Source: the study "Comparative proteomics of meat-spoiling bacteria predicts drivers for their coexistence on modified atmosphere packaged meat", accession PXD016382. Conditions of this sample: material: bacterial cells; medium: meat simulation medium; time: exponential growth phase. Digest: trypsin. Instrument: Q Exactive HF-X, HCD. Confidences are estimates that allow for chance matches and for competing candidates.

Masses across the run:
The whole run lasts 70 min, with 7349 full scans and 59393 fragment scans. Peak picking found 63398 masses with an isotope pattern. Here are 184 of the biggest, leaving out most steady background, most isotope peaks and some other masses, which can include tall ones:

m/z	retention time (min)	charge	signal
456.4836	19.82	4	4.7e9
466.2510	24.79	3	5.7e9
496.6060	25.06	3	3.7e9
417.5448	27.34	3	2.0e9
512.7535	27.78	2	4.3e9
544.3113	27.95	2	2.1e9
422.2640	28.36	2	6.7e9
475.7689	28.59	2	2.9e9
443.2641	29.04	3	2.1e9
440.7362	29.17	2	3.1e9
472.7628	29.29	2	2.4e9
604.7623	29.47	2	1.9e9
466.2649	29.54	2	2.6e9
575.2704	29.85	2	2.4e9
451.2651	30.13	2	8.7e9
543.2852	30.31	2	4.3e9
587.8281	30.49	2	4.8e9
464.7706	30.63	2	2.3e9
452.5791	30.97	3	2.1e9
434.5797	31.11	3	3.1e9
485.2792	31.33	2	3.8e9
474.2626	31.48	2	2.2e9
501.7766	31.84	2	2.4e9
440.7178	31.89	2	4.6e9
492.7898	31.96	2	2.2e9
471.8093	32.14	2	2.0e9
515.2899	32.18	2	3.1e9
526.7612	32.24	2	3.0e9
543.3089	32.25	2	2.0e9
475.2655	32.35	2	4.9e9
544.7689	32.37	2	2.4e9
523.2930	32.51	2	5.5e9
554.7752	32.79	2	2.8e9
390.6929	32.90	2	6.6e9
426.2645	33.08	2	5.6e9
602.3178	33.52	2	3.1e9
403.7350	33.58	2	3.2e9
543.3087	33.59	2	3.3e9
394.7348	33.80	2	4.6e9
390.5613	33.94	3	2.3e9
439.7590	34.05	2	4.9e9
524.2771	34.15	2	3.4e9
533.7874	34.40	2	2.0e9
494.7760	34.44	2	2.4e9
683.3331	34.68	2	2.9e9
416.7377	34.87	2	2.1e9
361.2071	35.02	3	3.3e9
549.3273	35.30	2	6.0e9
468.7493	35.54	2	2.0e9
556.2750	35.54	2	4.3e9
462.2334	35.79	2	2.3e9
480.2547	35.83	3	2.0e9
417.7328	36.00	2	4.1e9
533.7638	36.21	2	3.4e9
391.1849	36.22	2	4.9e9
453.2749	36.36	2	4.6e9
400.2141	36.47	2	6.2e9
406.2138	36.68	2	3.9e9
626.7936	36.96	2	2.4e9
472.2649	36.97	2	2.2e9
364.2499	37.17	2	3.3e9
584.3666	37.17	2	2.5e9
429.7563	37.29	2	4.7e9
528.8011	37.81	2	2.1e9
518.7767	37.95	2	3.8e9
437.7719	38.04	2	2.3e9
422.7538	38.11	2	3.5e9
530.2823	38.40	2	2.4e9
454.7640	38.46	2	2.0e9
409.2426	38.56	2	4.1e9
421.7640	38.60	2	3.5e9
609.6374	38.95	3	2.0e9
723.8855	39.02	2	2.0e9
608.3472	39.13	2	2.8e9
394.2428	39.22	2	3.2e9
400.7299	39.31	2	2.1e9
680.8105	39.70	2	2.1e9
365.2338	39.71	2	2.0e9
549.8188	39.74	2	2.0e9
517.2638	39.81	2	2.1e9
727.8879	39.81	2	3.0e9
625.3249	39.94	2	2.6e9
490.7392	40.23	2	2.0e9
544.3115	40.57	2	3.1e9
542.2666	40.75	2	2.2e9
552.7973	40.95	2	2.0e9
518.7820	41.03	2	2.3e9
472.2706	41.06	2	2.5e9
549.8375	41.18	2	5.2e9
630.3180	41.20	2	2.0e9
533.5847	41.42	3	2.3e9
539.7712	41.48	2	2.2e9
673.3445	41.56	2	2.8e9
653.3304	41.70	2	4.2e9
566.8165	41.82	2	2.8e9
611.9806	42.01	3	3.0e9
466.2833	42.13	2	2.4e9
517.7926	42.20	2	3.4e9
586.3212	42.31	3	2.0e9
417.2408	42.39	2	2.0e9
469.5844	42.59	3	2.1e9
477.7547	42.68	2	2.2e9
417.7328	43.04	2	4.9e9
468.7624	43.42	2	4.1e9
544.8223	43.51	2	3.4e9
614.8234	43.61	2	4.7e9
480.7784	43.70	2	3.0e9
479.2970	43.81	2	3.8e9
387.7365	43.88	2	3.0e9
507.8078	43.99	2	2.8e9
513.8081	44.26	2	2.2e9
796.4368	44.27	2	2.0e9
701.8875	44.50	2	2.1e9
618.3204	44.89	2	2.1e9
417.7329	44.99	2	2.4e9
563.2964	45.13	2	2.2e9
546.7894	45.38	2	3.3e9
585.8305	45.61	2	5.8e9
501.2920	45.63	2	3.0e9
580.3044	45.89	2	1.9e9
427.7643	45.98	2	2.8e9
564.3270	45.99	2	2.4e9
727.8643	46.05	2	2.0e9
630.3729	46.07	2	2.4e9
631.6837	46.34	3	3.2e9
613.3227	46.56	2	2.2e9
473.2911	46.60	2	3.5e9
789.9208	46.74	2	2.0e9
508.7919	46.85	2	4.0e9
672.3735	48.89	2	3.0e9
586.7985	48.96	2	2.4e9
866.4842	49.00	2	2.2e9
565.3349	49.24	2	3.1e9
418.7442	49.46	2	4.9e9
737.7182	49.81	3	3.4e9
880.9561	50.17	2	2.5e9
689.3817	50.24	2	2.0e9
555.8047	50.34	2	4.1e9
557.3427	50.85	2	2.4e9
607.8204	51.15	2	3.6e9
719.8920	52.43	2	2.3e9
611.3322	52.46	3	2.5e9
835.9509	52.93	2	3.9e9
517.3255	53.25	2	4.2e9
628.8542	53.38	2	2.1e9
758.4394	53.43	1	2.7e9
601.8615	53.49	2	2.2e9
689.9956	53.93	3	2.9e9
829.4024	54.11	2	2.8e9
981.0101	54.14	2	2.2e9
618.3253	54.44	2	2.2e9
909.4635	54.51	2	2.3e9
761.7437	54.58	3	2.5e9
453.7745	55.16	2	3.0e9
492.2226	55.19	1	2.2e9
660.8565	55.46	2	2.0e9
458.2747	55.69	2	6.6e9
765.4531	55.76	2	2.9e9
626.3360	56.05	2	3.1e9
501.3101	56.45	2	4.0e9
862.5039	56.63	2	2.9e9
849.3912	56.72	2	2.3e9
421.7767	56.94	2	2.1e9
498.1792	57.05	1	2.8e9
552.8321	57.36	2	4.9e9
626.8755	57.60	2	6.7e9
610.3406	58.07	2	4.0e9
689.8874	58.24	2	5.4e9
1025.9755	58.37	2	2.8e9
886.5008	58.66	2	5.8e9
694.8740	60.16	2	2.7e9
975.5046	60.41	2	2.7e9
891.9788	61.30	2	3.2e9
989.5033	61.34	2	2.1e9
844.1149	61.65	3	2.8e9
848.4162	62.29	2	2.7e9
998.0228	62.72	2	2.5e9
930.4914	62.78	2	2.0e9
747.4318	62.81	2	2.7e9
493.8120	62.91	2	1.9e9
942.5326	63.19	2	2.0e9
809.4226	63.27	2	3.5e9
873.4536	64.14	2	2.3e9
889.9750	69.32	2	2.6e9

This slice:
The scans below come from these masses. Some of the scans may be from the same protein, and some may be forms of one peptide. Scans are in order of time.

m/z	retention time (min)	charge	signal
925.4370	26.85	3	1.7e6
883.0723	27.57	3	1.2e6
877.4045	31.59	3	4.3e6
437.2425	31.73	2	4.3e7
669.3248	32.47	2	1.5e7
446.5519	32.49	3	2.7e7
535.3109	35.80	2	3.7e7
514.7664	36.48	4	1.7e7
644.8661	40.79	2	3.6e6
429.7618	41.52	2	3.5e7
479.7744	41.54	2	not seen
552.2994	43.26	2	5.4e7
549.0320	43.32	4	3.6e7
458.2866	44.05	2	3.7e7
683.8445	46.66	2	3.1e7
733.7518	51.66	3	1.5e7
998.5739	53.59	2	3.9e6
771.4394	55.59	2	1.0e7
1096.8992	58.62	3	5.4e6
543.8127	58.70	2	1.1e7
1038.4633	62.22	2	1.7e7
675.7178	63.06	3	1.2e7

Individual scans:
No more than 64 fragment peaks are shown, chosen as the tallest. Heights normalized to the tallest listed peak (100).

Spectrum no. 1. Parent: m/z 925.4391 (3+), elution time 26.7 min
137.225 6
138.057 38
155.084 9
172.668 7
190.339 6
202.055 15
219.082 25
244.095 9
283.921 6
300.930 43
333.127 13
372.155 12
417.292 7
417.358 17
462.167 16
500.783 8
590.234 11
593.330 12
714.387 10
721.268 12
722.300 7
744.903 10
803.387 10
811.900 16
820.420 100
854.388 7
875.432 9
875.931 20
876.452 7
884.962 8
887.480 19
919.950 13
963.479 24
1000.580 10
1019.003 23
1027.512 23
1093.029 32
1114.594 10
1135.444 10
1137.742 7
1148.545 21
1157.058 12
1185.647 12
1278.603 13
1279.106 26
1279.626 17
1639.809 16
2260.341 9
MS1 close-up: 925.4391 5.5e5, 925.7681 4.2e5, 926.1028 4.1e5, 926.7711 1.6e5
Candidate peptides:
1. AM[Oxidation]NEQMQSAQPDNQANINQQQNKK (confidence 99%)
Fragment matches:
155.08 → b2-CH4SO
219.08 → b2
244.10 → int. NE
333.13 → b3
372.16 → int. NEQ
462.17 → b4
500.78 → y8^2
590.23 → b5
593.33 → y10^2
714.39 → y12^2
721.27 → b6
811.90 → y14-NH3^2
820.42 → y14^2
875.43 → y15-H2O^2
875.93 → y15-NH3^2
887.48 → y7
919.95 → y16^2
963.48 → y17^2
1019.00 → y18-NH3^2
1027.51 → y18^2
1093.03 → y19^2
1114.59 → y9
1135.44 → b10
1148.55 → y20-NH3^2
1157.06 → y20^2
1185.65 → y10
1278.60 → y22^2
1279.11 → y22^2 13C
1639.81 → y14

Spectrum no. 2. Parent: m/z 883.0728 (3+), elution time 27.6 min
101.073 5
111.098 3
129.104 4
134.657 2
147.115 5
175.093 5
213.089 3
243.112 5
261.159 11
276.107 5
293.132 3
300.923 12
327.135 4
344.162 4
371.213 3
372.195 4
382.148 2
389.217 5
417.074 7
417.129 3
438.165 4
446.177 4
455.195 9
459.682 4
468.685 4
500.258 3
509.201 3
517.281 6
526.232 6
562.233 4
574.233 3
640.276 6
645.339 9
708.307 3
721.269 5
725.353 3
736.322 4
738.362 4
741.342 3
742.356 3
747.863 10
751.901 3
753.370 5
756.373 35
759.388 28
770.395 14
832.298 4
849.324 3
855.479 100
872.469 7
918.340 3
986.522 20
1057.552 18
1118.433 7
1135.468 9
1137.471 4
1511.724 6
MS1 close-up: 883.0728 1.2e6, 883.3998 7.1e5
Candidate peptides:
1. AMNEQM[Oxidation]QSAQPDNQANINQQQNK at M+1 (confidence 98%)
Fragment matches:
101.07 → imm Q
129.10 → y1-H2O
147.12 → y1
175.09 → a2
213.09 → int. PD
243.11 → int. NQ
261.16 → y2
276.11 → int. QM[Oxidation]
327.14 → int. PDN
372.20 → y3-NH3
389.22 → y3
446.18 → b4
455.20 → int. QPDN
500.26 → y4-NH3
517.28 → y4
526.23 → int. PDNQA
574.23 → b5
640.28 → int. PDNQAN
645.34 → y5
721.27 → b6
742.36 → y6-NH3
747.86 → y13-NH3^2
756.37 → y13^2
759.39 → y6
832.30 → b7-NH3
849.32 → b7
872.47 → y7
986.52 → y8
1057.55 → y9
1118.43 → b10-NH3
1135.47 → b10
1511.72 → y13

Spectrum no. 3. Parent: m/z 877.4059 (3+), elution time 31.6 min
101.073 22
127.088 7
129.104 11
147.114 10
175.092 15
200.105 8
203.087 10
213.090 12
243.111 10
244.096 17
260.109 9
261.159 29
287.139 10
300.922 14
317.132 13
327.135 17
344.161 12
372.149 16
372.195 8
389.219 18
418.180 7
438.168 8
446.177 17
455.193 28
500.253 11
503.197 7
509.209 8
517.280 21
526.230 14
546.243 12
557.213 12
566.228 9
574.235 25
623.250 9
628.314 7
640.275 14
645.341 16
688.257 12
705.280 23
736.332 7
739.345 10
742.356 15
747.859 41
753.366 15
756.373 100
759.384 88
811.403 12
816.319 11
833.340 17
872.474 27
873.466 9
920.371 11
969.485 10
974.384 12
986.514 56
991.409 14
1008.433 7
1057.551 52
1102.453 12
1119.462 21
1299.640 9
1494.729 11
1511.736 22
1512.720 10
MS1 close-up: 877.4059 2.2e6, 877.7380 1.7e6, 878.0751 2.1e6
Candidate peptides:
1. AMNEQMQSAQPDNQANINQQQNK (confidence 99%)
Fragment matches:
101.07 → imm Q
129.10 → y1-H2O
147.11 → y1
175.09 → a2
200.11 → int. AQ
203.09 → b2
213.09 → int. PD
243.11 → int. NQ
244.10 → int. NE
260.11 → int. QM
261.16 → y2
287.14 → int. QSA
317.13 → b3
327.14 → int. PDN
372.20 → y3-NH3
389.22 → y3
418.18 → a4
446.18 → b4
455.19 → int. QPDN
500.25 → y4-NH3
503.20 → int. MNEQ
517.28 → y4
526.23 → int. PDNQA
546.24 → a5
557.21 → b5-NH3
574.24 → b5
628.31 → y5-NH3
640.28 → int. PDNQAN
645.34 → y5
688.26 → b6-NH3
705.28 → b6
742.36 → y6-NH3
747.86 → y13-NH3^2
756.37 → y13^2
759.38 → y6
811.40 → y14-H2O^2
816.32 → b7-NH3
833.34 → b7
872.47 → y7
920.37 → b8
969.49 → y8-NH3
974.38 → b9-NH3
986.51 → y8
991.41 → b9
1057.55 → y9
1102.45 → b10-NH3
1119.46 → b10
1511.74 → y13

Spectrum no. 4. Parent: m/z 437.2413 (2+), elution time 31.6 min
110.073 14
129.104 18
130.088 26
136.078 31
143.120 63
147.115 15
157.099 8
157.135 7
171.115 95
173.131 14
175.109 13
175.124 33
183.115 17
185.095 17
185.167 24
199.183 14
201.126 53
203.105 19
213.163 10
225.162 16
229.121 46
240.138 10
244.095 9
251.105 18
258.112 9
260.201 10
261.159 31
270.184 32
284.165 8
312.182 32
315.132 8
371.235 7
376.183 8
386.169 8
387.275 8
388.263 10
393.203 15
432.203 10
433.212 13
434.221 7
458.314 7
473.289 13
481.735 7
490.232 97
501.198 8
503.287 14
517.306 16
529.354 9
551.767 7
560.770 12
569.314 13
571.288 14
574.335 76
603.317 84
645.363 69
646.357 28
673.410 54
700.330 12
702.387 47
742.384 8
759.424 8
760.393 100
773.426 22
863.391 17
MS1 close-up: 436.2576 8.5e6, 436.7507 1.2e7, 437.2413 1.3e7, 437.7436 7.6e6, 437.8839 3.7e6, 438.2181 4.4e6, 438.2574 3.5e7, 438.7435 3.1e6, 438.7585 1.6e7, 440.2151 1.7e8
Candidate peptides:
1. IDAADQLK (confidence 98%)
Fragment matches:
129.10 → y1-H2O
130.09 → y1-NH3
147.12 → y1
201.13 → a2
229.12 → b2
258.11 → int. DAA
260.20 → y2
315.13 → int. ADQ
371.24 → y3-NH3
386.17 → int. AADQ
388.26 → y3
503.29 → y4
645.36 → y6
742.38 → y7-H2O
760.39 → y7

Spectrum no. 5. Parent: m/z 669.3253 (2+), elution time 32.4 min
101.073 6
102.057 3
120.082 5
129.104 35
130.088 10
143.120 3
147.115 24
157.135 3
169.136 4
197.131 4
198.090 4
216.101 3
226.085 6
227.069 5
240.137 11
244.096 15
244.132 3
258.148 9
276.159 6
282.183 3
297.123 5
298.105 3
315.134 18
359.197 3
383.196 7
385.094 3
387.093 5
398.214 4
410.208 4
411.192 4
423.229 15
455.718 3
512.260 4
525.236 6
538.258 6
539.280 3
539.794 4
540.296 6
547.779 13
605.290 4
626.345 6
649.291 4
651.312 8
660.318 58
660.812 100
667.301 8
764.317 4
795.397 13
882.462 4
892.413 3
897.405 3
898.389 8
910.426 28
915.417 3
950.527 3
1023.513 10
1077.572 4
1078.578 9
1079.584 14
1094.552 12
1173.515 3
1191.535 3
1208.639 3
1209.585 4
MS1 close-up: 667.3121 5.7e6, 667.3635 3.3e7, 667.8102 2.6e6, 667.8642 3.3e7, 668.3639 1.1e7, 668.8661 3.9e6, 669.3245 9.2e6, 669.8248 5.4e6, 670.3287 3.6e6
Candidate peptides:
1. QDAIDKEDFEK (confidence 99%)
Fragment matches:
101.07 → a1
102.06 → imm E
120.08 → imm F
129.10 → y1-H2O
130.09 → y1-NH3
147.12 → y1
216.10 → a2
226.09 → b2-H2O
227.07 → b2-NH3
244.10 → b2
244.13 → int. DK
258.15 → y2-H2O
276.16 → y2
297.12 → b3-H2O
298.11 → b3-NH3
315.13 → b3
410.21 → b4-H2O
411.19 → b4-NH3
423.23 → y3
455.72 → y7^2
512.26 → y8^2
525.24 → b5-H2O
538.26 → y4
547.78 → y9^2
605.29 → y10^2
649.29 → y5-H2O
660.32 → prec-H2O^2
660.81 → prec-NH3^2
667.30 → y5
795.40 → y6
892.41 → y7-H2O
897.41 → b8-H2O
898.39 → b8-NH3
910.43 → y7
915.42 → b8
1023.51 → y8
1094.55 → y9
1173.52 → b10-H2O
1191.54 → b10
1209.59 → y10

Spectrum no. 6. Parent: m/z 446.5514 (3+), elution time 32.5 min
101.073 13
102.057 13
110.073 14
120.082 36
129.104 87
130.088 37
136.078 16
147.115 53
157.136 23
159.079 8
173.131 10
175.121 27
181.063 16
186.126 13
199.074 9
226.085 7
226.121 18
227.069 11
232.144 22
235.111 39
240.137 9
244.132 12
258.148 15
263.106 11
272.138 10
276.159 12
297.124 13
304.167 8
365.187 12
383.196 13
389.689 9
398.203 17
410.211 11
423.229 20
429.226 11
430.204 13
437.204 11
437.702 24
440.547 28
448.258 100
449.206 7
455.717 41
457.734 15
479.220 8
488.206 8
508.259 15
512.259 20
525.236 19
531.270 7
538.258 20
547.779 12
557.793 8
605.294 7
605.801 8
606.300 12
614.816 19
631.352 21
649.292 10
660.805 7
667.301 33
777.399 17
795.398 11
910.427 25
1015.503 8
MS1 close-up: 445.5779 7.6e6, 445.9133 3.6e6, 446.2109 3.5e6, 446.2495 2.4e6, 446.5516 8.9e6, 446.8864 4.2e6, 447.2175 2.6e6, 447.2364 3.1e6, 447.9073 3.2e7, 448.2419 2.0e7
The same neutral mass as scan 5, in a different charge state and at about the same time. Shared peaks include that scan's y4, y5, y6, y7, y7^2, y8^2, y9^2 and y10^2.
Candidate peptides:
1. QDAIDKEDFEK (confidence 99%)
Fragment matches:
101.07 → a1
102.06 → imm E
120.08 → imm F
129.10 → y1-H2O
130.09 → y1-NH3
147.12 → y1
226.09 → b2-H2O
227.07 → b2-NH3
235.11 → int. DF-CO
244.13 → int. DK
258.15 → y2-H2O
263.11 → int. DF
276.16 → y2
297.12 → b3-H2O
389.69 → y6-NH3^2
398.20 → y6^2
410.21 → b4-H2O
423.23 → y3
440.55 → prec-H2O^3
449.21 → b8-H2O^2
455.72 → y7^2
488.21 → int. DKED
512.26 → y8^2
525.24 → b5-H2O
538.26 → y4
547.78 → y9^2
605.29 → y10^2
605.80 → y10^2 13C
649.29 → y5-H2O
667.30 → y5
795.40 → y6
910.43 → y7

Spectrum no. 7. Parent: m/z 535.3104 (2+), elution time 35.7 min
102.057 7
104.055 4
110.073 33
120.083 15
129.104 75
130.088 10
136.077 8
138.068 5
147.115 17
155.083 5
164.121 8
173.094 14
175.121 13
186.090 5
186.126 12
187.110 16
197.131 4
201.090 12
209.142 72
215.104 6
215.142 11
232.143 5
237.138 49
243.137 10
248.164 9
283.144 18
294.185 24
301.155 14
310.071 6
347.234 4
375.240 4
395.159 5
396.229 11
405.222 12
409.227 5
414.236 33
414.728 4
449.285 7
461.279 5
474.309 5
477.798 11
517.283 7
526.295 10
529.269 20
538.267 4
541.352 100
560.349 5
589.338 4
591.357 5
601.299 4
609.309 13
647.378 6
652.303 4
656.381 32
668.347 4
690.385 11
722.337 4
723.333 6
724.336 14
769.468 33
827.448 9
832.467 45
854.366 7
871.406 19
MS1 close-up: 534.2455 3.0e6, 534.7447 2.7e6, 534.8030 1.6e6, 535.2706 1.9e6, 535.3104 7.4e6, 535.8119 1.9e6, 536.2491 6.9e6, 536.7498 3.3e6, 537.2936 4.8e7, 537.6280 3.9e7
Candidate peptides:
1. DGKLDPVIGR (confidence 99%)
Fragment matches:
175.12 → y1
232.14 → y2
283.14 → b3-H2O
301.16 → b3
396.23 → b4-H2O
414.24 → b4
449.29 → y8^2
477.80 → y9^2
529.27 → b5
541.35 → y5
656.38 → y6
769.47 → y7

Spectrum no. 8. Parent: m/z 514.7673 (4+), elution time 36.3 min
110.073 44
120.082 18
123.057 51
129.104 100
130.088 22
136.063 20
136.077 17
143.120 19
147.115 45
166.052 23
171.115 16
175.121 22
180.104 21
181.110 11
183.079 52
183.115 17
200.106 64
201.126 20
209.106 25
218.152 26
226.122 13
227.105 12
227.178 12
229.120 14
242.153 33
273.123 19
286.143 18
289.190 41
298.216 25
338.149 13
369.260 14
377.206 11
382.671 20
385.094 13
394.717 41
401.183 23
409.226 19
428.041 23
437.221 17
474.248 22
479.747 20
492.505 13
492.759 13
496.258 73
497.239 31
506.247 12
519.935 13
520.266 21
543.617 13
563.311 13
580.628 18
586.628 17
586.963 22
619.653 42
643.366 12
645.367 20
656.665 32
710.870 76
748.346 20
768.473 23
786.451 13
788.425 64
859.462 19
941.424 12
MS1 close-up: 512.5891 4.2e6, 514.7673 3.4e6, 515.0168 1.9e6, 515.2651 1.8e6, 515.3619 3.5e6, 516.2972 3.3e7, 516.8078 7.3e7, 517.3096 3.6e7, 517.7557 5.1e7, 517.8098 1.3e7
Candidate peptides:
1. AQVEAHPEMFKPQSVTEK (confidence 99%)
Fragment matches:
110.07 → imm H
120.08 → imm F
129.10 → y1-H2O
130.09 → y1-NH3
147.12 → y1
180.10 → y3-H2O^2
183.08 → b2-NH3
200.11 → b2
338.15 → int. EAH
377.21 → y3
394.72 → y7^2
437.22 → int. VEAH
474.25 → y12^3
519.94 → y13^3
520.27 → y13^3 13C
543.62 → y14^3
563.31 → y5
586.63 → y15^3
586.96 → y15^3 13C
619.65 → y16^3
710.87 → y12^2
788.43 → y7

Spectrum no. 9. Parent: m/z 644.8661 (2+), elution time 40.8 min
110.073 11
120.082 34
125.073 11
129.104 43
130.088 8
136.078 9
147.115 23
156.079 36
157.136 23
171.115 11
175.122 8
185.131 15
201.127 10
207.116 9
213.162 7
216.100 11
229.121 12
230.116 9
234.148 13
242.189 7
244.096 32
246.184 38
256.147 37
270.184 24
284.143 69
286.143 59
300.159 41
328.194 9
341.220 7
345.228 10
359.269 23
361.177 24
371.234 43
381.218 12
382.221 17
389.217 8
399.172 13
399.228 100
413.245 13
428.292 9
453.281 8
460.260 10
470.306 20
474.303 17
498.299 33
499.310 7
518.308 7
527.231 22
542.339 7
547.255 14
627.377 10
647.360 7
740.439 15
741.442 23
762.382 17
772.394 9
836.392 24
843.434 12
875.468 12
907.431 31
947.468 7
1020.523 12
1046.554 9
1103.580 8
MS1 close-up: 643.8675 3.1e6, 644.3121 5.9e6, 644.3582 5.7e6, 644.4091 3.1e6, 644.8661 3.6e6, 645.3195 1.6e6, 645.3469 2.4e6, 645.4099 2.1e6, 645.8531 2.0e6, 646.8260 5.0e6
Candidate peptides:
1. AIDLIDEAGSRK at M+1 (confidence 75%)
Fragment matches:
129.10 → y1-H2O
130.09 → y1-NH3
147.12 → y1
157.14 → a2
185.13 → b2
300.16 → b3
413.25 → b4
518.31 → y5
647.36 → y6
762.38 → y7
875.47 → y8
1103.58 → y10

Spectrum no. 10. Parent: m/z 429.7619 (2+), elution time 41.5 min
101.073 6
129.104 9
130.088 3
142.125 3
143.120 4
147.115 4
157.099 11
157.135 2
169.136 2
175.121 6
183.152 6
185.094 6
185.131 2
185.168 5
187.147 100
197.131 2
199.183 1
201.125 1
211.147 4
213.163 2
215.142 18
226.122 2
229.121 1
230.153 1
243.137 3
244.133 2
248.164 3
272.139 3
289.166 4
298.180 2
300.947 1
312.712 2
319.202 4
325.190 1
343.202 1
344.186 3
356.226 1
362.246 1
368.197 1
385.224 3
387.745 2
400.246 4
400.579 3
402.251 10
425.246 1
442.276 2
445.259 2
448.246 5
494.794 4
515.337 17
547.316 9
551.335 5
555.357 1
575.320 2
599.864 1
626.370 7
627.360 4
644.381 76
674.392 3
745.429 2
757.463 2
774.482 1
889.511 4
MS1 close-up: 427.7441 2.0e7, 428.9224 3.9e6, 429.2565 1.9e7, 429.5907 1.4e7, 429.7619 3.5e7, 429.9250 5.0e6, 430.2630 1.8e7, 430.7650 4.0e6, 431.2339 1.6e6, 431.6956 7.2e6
Candidate peptides:
1. TIEILNR (confidence 99%)
Fragment matches:
175.12 → y1
187.15 → a2
197.13 → b2-H2O
215.14 → b2
243.14 → int. IE
272.14 → y2-NH3
289.17 → y2
344.19 → b3
385.22 → y3-NH3
402.25 → y3
515.34 → y4
626.37 → y5-H2O
627.36 → y5-NH3
644.38 → y5
757.46 → y6

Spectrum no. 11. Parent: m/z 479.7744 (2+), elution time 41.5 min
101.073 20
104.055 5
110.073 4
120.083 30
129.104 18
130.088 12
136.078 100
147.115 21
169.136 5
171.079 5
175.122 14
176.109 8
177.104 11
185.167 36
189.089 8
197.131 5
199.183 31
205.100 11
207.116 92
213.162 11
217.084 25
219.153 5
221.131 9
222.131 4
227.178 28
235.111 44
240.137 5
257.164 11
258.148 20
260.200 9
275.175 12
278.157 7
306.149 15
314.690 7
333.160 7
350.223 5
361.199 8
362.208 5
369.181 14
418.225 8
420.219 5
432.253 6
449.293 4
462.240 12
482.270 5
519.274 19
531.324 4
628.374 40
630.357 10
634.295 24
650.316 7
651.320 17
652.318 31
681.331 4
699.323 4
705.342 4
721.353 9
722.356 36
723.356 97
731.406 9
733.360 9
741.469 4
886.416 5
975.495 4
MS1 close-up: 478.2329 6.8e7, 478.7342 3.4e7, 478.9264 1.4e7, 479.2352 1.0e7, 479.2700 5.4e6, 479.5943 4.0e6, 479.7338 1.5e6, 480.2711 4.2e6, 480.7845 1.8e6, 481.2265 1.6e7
Candidate peptides:
1. TDIPVGDLK at M+1 (confidence 90%)
Fragment matches:
129.10 → y1-H2O
130.09 → y1-NH3
147.12 → y1
189.09 → a2
217.08 → b2
260.20 → y2
314.69 → y6^2
432.25 → y4
531.32 → y5
628.37 → y6
741.47 → y7

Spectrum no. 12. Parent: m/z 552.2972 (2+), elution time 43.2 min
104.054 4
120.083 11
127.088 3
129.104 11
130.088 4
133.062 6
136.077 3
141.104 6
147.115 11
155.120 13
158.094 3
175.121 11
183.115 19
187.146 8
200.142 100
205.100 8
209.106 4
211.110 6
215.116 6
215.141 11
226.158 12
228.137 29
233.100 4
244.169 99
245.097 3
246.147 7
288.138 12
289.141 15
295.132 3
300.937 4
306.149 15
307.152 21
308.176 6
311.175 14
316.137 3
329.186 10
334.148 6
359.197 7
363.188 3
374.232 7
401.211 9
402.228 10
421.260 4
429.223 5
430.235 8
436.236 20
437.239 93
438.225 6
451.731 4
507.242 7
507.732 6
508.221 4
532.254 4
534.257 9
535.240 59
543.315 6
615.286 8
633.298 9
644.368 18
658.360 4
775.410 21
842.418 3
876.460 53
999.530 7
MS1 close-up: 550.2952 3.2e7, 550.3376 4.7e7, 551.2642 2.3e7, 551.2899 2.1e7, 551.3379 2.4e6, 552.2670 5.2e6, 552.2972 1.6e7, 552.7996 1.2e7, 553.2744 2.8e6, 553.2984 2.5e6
Candidate peptides:
1. NLTMTIADPK (confidence 99%)
Fragment matches:
104.05 → imm M
129.10 → y1-H2O
130.09 → y1-NH3
147.12 → y1
187.15 → int. LT-CO
200.14 → a2
211.11 → b2-NH3
215.14 → int. LT
226.16 → y2-H2O
228.14 → b2
233.10 → int. TM
244.17 → y2
311.18 → b3-H2O
316.14 → int. TMT-H2O
329.19 → b3
334.15 → int. TMT
359.20 → y3
401.21 → int. TIAD
430.24 → y4
543.32 → y5
644.37 → y6
775.41 → y7
842.42 → b8-H2O
876.46 → y8

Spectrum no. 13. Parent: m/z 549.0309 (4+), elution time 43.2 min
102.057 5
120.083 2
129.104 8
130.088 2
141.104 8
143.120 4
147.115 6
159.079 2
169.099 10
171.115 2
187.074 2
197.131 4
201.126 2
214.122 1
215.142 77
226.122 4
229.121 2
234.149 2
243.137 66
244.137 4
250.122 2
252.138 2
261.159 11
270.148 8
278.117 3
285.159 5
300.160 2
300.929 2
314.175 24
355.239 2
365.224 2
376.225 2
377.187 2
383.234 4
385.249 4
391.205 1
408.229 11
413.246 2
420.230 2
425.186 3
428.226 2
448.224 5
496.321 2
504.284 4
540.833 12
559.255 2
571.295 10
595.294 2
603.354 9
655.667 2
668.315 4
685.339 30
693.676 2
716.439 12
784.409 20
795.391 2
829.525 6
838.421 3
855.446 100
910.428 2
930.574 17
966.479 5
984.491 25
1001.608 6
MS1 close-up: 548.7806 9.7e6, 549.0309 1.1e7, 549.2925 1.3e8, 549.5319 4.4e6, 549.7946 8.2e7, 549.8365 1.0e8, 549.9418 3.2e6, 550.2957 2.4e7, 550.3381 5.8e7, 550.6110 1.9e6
Candidate peptides:
1. IDAADQLKQDAIDKEDFEK at M+1 (confidence 80%)
Fragment matches:
102.06 → imm E
120.08 → imm F
129.10 → y1-H2O
130.09 → y1-NH3
147.12 → y1
201.13 → a2
229.12 → b2
300.16 → b3
693.68 → y18^3
795.39 → y6
910.43 → y7

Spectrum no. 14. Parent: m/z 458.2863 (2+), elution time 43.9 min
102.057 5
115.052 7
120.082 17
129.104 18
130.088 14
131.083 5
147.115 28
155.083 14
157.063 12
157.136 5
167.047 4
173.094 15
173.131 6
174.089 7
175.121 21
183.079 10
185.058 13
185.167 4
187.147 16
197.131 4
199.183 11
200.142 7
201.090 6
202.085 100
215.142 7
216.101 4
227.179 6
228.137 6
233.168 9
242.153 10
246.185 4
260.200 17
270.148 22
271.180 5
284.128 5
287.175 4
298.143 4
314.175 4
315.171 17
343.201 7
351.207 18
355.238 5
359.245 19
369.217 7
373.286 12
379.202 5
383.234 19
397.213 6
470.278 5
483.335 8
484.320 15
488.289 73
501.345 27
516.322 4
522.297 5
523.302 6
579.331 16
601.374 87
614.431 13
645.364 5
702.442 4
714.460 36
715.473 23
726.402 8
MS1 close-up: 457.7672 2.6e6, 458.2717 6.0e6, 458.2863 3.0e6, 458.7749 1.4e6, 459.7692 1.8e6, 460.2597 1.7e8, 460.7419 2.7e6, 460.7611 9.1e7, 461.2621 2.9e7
Candidate peptides:
1. EATIQILK (confidence 99%)
Fragment matches:
102.06 → a1
129.10 → y1-H2O
130.09 → y1-NH3
147.12 → y1
173.09 → a2
183.08 → b2-H2O
201.09 → b2
260.20 → y2
284.13 → b3-H2O
343.20 → int. TIQ
355.24 → int. IQI
373.29 → y3
397.21 → b4-H2O
483.34 → y4-H2O
484.32 → y4-NH3
501.35 → y4
614.43 → y5

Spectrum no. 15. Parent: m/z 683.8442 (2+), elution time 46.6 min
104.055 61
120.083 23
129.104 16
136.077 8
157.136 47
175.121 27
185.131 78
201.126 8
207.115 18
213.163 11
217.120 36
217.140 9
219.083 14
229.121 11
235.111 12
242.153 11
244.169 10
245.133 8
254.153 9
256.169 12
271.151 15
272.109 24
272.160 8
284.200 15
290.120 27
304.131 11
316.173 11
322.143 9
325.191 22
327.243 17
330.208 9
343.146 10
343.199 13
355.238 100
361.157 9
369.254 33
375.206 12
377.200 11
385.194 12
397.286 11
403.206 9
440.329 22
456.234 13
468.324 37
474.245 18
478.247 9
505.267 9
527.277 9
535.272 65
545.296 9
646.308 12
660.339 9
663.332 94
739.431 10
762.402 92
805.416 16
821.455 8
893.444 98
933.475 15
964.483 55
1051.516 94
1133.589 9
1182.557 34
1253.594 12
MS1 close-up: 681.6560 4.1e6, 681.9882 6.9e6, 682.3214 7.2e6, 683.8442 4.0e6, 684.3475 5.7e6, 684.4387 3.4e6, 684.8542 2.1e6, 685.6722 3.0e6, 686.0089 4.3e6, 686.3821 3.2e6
Candidate peptides:
1. LAMSAMVQGTAMR (confidence 99%)
Fragment matches:
104.06 → imm M
157.14 → a2
175.12 → y1
185.13 → b2
219.08 → int. MS
272.11 → int. AMS-H2O
290.12 → int. AMS
316.17 → b3
361.16 → int. AMSA
377.20 → y3
385.19 → b4-H2O
403.21 → b4
456.23 → b5-H2O
474.25 → b5
478.25 → y4
535.27 → y5
646.31 → y6-NH3
663.33 → y6
762.40 → y7
893.44 → y8
964.48 → y9
1051.52 → y10
1182.56 → y11
1253.59 → y12

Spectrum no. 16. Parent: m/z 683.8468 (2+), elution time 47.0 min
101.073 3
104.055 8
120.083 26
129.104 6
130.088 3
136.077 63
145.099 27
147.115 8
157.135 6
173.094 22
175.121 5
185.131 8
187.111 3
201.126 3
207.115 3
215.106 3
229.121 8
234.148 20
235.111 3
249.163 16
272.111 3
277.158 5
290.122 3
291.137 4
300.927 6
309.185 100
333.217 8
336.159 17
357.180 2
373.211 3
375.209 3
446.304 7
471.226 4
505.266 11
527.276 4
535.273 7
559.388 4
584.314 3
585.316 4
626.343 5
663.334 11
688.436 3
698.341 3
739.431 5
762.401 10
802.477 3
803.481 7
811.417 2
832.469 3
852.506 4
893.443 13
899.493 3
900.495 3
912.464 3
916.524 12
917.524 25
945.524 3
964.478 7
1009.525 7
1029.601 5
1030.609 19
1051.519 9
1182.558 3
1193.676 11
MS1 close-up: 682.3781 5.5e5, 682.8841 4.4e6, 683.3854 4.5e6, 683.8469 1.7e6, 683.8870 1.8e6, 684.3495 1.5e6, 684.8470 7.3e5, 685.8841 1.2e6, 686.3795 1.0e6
The same precursor as scan 15 and at about the same time. Shared peaks include that scan's y1, y5, y6, y7, y8, y9, y10 and y11.
Candidate peptides:
1. LAMSAMVQGTAMR (confidence 90%)
Fragment matches:
101.07 → imm Q
104.06 → imm M
157.14 → a2
175.12 → y1
185.13 → b2
535.27 → y5
663.33 → y6
762.40 → y7
893.44 → y8
964.48 → y9
1051.52 → y10
1182.56 → y11
Another precursor seems to contribute: TAYLNNELLVSK (2+), giving y1 147.12, b2 173.09, y2 234.15, y3 333.22, b3 336.16, y4 446.30, y5 559.39, y6 688.44, y7 802.48, y8 916.52, y9 1029.60

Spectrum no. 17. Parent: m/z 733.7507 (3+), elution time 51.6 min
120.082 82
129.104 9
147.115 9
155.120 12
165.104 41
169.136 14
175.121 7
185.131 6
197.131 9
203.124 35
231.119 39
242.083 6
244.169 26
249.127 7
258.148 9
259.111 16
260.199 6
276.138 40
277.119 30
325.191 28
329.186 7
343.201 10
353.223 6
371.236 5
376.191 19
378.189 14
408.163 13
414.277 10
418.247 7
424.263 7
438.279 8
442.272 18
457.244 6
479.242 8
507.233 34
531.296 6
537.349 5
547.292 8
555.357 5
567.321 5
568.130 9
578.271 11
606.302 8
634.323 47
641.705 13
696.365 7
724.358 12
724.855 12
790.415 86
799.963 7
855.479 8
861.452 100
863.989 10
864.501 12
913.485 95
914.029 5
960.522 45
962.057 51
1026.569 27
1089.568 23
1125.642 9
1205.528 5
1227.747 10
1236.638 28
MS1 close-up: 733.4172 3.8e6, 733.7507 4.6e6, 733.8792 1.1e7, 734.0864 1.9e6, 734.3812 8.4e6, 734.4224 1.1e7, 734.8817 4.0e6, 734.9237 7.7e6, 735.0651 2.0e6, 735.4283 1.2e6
Candidate peptides:
1. FQPVQIEEPSKEATIQILK at M+1 (confidence 75%)
Fragment matches:
120.08 → imm F
129.10 → y1-H2O
147.12 → y1
259.11 → b2-NH3
260.20 → y2
276.14 → b2
325.19 → int. QPV
329.19 → int. KEA
343.20 → int. TIQ
438.28 → int. PVQI
567.32 → int. PVQIE
641.71 → y17^3
696.37 → int. PVQIEE
799.96 → y14^2
855.48 → y15-NH3^2
863.99 → y15^2
913.49 → b16^2
962.06 → y17^2
1026.57 → b18^2
1227.75 → y11

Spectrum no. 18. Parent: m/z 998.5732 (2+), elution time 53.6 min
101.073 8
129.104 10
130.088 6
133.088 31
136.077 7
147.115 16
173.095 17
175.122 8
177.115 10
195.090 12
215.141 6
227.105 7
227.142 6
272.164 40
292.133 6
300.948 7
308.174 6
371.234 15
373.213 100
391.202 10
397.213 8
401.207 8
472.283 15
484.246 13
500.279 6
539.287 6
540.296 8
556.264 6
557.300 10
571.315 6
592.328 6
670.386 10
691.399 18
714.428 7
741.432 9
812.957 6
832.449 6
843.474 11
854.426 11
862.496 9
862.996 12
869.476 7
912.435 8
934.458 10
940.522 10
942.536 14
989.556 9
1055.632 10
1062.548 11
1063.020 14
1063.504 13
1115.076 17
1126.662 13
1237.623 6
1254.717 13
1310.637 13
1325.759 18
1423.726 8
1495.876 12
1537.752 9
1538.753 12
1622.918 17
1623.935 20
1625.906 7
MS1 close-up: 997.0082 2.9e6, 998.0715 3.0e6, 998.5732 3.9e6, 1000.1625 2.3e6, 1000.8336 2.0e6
Candidate peptides:
1. TAVVEGLAQAIVENKVPEK at M+1 (confidence 99%)
Fragment matches:
101.07 → imm Q
129.10 → y1-H2O
130.09 → y1-NH3
147.12 → y1
173.10 → b2
227.11 → int. PE
272.16 → b3
371.23 → b4
373.21 → y3
472.28 → y4
500.28 → b5
539.29 → b6-H2O
557.30 → b6
670.39 → b7
714.43 → y6
741.43 → b8
812.96 → y15^2
843.47 → y7
862.50 → y16^2
863.00 → y16^2 13C
869.48 → b9
940.52 → b10
942.54 → y8
989.56 → prec-NH3^2
1055.63 → y9
1126.66 → y10
1254.72 → y11
1325.76 → y12
1495.88 → y14
1622.92 → b16
1623.94 → b16 13C

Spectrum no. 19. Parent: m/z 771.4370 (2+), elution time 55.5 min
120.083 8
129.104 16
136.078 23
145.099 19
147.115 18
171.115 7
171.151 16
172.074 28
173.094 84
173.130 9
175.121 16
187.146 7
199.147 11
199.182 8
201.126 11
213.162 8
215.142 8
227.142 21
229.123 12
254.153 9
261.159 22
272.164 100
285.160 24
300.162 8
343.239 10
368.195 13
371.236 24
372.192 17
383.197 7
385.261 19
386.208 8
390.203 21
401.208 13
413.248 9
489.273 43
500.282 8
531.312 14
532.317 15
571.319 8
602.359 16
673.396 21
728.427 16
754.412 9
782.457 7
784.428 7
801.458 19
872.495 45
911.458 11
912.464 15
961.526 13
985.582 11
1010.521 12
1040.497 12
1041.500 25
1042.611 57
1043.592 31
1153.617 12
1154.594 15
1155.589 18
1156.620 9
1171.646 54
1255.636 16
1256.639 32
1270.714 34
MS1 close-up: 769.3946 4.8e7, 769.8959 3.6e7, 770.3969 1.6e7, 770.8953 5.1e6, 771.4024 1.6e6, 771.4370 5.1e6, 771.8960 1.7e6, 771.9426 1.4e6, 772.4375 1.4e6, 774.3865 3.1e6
Candidate peptides:
1. TAVVEGLAQAIVENK (confidence 99%)
Fragment matches:
129.10 → y1-H2O
145.10 → a2
147.12 → y1
171.12 → int. AV
171.15 → int. VV-CO
173.09 → b2
199.15 → int. VV
201.13 → int. VE-CO
213.16 → int. IV
229.12 → int. VE
254.15 → b3-H2O
261.16 → y2
272.16 → b3
300.16 → int. EGL
343.24 → a4
371.24 → b4
372.19 → y3-H2O
390.20 → y3
413.25 → int. AIVE
489.27 → y4
500.28 → b5
602.36 → y5
673.40 → y6
784.43 → y7-NH3
801.46 → y7
872.50 → y8
985.58 → y9
1042.61 → y10
1171.65 → y11
1270.71 → y12

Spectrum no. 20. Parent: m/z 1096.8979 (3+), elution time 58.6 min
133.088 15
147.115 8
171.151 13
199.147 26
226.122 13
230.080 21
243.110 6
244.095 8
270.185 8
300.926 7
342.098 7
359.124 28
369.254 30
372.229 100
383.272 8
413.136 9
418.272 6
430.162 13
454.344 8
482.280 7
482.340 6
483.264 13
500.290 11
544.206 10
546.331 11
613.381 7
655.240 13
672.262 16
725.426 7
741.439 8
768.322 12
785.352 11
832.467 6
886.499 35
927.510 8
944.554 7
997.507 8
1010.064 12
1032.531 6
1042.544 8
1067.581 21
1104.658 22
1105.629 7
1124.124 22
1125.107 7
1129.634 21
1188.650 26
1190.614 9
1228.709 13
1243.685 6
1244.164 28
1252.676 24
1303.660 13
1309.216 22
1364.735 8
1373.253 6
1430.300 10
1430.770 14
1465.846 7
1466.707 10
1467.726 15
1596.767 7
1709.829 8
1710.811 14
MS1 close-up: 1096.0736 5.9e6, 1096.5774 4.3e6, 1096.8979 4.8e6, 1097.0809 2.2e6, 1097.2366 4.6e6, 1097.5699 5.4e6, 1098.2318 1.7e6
Candidate peptides:
1. DNEANQLQELDNQLAQHVVGQDIAVQTVAK (confidence 99%)
Fragment matches:
147.12 → y1
230.08 → b2
243.11 → int. NQ
244.10 → int. NE
342.10 → b3-NH3
359.12 → b3
413.14 → b4-NH3
418.27 → y4
430.16 → b4
544.21 → b5
546.33 → y5
655.24 → b6-NH3
672.26 → b6
768.32 → b7-NH3
785.35 → b7
832.47 → y16^2
944.55 → y9
1010.06 → y19^2
1067.58 → y20^2
1124.12 → y21^2
1129.63 → y11
1188.65 → y22^2
1228.71 → y12
1244.16 → y23-NH3^2
1252.68 → y23^2
1309.22 → y24^2
1364.74 → y25-NH3^2
1373.25 → y25^2
Another precursor seems to contribute: VVIGINEYNFDWQLQPQK (2+), giving b2 199.15, b4 369.25, y3 372.23, b5 482.34, y4 500.29, b7 725.43, y6 741.44, y7 927.51, y8 1042.54, y10 1303.66

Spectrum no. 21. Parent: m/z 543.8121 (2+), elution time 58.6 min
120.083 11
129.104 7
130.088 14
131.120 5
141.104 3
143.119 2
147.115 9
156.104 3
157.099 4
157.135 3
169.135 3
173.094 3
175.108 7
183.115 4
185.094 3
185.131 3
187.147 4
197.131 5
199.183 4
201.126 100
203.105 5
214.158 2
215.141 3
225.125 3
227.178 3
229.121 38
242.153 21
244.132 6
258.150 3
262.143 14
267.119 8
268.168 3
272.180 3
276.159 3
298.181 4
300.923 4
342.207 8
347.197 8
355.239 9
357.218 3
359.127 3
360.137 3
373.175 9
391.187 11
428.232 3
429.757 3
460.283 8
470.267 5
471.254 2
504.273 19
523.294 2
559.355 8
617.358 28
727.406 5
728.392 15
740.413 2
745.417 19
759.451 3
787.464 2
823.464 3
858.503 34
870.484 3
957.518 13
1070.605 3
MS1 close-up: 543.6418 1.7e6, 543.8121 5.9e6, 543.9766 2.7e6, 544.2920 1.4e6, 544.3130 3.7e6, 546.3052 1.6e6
Candidate peptides:
1. DILQIIEDK (confidence 99%)
Fragment matches:
129.10 → y1-H2O
130.09 → y1-NH3
147.12 → y1
199.18 → int. IL-CO
201.13 → a2
214.16 → int. LQ-CO
227.18 → int. IL
229.12 → b2
242.15 → int. LQ
244.13 → y2-H2O
262.14 → y2
342.21 → b3
355.24 → int. ILQ
373.18 → y3-H2O
391.19 → y3
429.76 → y7^2
470.27 → b4
471.25 → int. IIED
504.27 → y4
617.36 → y5
727.41 → y6-H2O
728.39 → y6-NH3
745.42 → y6
858.50 → y7

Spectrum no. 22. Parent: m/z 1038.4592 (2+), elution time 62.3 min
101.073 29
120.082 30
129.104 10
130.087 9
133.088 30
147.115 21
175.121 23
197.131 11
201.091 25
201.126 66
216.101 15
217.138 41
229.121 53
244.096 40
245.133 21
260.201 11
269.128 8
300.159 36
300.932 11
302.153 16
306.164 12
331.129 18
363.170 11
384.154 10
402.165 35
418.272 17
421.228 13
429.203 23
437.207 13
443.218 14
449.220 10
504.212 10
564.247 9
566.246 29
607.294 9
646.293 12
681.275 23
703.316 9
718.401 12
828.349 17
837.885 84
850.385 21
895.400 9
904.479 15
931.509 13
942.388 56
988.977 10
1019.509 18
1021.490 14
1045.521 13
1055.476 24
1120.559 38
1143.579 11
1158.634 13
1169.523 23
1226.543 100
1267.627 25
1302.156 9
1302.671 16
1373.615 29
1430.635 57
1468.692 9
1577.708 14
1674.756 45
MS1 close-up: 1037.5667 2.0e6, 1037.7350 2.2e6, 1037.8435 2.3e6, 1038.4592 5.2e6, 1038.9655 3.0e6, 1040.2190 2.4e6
Candidate peptides:
1. ASQDPFGFGNINFDEMMR (confidence 90%)
Fragment matches:
101.07 → imm Q
120.08 → imm F
175.12 → y1
216.10 → int. SQ
217.14 → int. PF-CO
244.10 → int. QD
245.13 → int. PF
269.13 → b3-H2O
302.15 → int. PFG
306.16 → y2
331.13 → int. SQD
384.15 → b4-H2O
402.17 → b4
437.21 → y3
566.25 → y4
646.29 → b6
681.28 → y5
703.32 → b7
828.35 → y6
837.89 → y14^2
850.39 → b8
895.40 → y15^2
942.39 → y7
1055.48 → y8
1169.52 → y9
1226.54 → y10
1373.62 → y11
1430.64 → y12
1577.71 → y13
1674.76 → y14

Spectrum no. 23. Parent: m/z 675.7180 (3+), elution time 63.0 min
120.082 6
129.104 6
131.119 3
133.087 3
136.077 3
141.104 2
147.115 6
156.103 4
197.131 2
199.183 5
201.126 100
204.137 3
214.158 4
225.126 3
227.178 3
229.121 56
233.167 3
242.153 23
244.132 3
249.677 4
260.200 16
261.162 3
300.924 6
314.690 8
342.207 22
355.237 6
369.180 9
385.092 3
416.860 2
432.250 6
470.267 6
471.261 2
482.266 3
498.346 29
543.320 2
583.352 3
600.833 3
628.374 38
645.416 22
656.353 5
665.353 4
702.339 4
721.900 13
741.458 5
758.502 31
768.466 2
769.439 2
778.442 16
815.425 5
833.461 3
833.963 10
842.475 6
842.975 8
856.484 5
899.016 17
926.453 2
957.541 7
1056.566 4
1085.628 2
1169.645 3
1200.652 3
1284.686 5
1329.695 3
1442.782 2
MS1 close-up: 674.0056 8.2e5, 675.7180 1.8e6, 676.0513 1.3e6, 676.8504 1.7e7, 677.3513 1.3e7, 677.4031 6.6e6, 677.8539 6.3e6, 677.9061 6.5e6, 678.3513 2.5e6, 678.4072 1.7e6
Relative to scan 21, the neutral mass is about 938.52 Da heavier. Recurring here: that scan's b2, b3, b4 and y1. Shifted by that mass, divided by the ion's charge: that scan's y2 to 1200.65 (y11 here), y3 to 1329.70 (y12 here), y4 to 1442.78 (y13 here), y7^2 to 899.02 (y16^2 here).
Candidate peptides:
1. DILQIIEDKTDIPVGDLK (confidence 99%)
Fragment matches:
129.10 → y1-H2O
147.12 → y1
197.13 → int. PV
199.18 → int. IL-CO
201.13 → a2
214.16 → int. LQ-CO
227.18 → int. IL
229.12 → b2
242.15 → int. LQ
244.13 → int. DK
260.20 → y2
314.69 → y6^2
342.21 → b3
355.24 → int. ILQ
369.18 → int. PVGD
432.25 → y4
470.27 → b4
482.27 → int. PVGDL
543.32 → y10^2
583.35 → b5
600.83 → y11^2
628.37 → y6
656.35 → y12-H2O^2
665.35 → y12^2
721.90 → y13^2
741.46 → y7
769.44 → y14-H2O^2
778.44 → y14^2
833.46 → y15-H2O^2
833.96 → y15-NH3^2
842.48 → y15^2
842.98 → y15^2 13C
856.48 → y8
899.02 → y16^2
957.54 → y9
1085.63 → y10
1169.65 → b10
1200.65 → y11
1284.69 → b11
1329.70 → y12
1442.78 → y13

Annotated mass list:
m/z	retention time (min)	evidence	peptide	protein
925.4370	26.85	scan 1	AM[Oxidation]NEQMQSAQPDNQANINQQQNKK	ClpB protein (A0ABM9V2D3)
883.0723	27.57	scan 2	AMNEQM[Oxidation]QSAQPDNQANINQQQNK at M+1	ClpB protein (A0ABM9V2D3)
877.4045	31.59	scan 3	AMNEQMQSAQPDNQANINQQQNK	ClpB protein (A0ABM9V2D3)
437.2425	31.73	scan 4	IDAADQLK	ClpB protein (A0ABM9V2D3)
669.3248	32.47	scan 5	QDAIDKEDFEK	ClpB protein (A0ABM9V2D3)
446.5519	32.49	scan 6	QDAIDKEDFEK	ClpB protein (A0ABM9V2D3)
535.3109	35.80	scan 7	DGKLDPVIGR	ClpB protein (A0ABM9V2D3)
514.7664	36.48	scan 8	AQVEAHPEMFKPQSVTEK	ClpB protein (A0ABM9V2D3)
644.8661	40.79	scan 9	AIDLIDEAGSRK at M+1 (uncertain)	ClpB protein (A0ABM9V2D3), if the peptide is right
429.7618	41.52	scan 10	TIEILNR	ClpB protein (A0ABM9V2D3)
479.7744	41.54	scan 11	TDIPVGDLK at M+1	ClpB protein (A0ABM9V2D3)
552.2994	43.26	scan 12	NLTMTIADPK	ClpB protein (A0ABM9V2D3)
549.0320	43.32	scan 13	IDAADQLKQDAIDKEDFEK at M+1 (uncertain)	ClpB protein (A0ABM9V2D3), if the peptide is right
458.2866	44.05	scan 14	EATIQILK	ClpB protein (A0ABM9V2D3)
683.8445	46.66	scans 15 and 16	LAMSAMVQGTAMR	ClpB protein (A0ABM9V2D3)
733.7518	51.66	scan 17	FQPVQIEEPSKEATIQILK at M+1 (uncertain)	ClpB protein (A0ABM9V2D3), if the peptide is right
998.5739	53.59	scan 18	TAVVEGLAQAIVENKVPEK at M+1	ClpB protein (A0ABM9V2D3)
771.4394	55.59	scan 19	TAVVEGLAQAIVENK	ClpB protein (A0ABM9V2D3)
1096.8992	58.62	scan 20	DNEANQLQELDNQLAQHVVGQDIAVQTVAK	ClpB protein (A0ABM9V2D3)
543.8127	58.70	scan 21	DILQIIEDK	ClpB protein (A0ABM9V2D3)
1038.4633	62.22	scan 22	ASQDPFGFGNINFDEMMR	ClpB protein (A0ABM9V2D3)
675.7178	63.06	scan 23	DILQIIEDKTDIPVGDLK	ClpB protein (A0ABM9V2D3)

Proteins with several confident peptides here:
- Scans 1, 2, 3, 4, 5, 6, 7, 8, 10, 11, 12, 14, 15, 16, 18, 19, 20, 21, 22 and 23: 17 peptides of ClpB protein (C122C_0485, A0ABM9V2D3). These scans cover residues 2-43, 66-75, 82-88, 105-123, 132-144, 234-241, 292-301, 307-325 and 341-406 of its 687 residues. Scans 9, 13 and 17 may belong here too.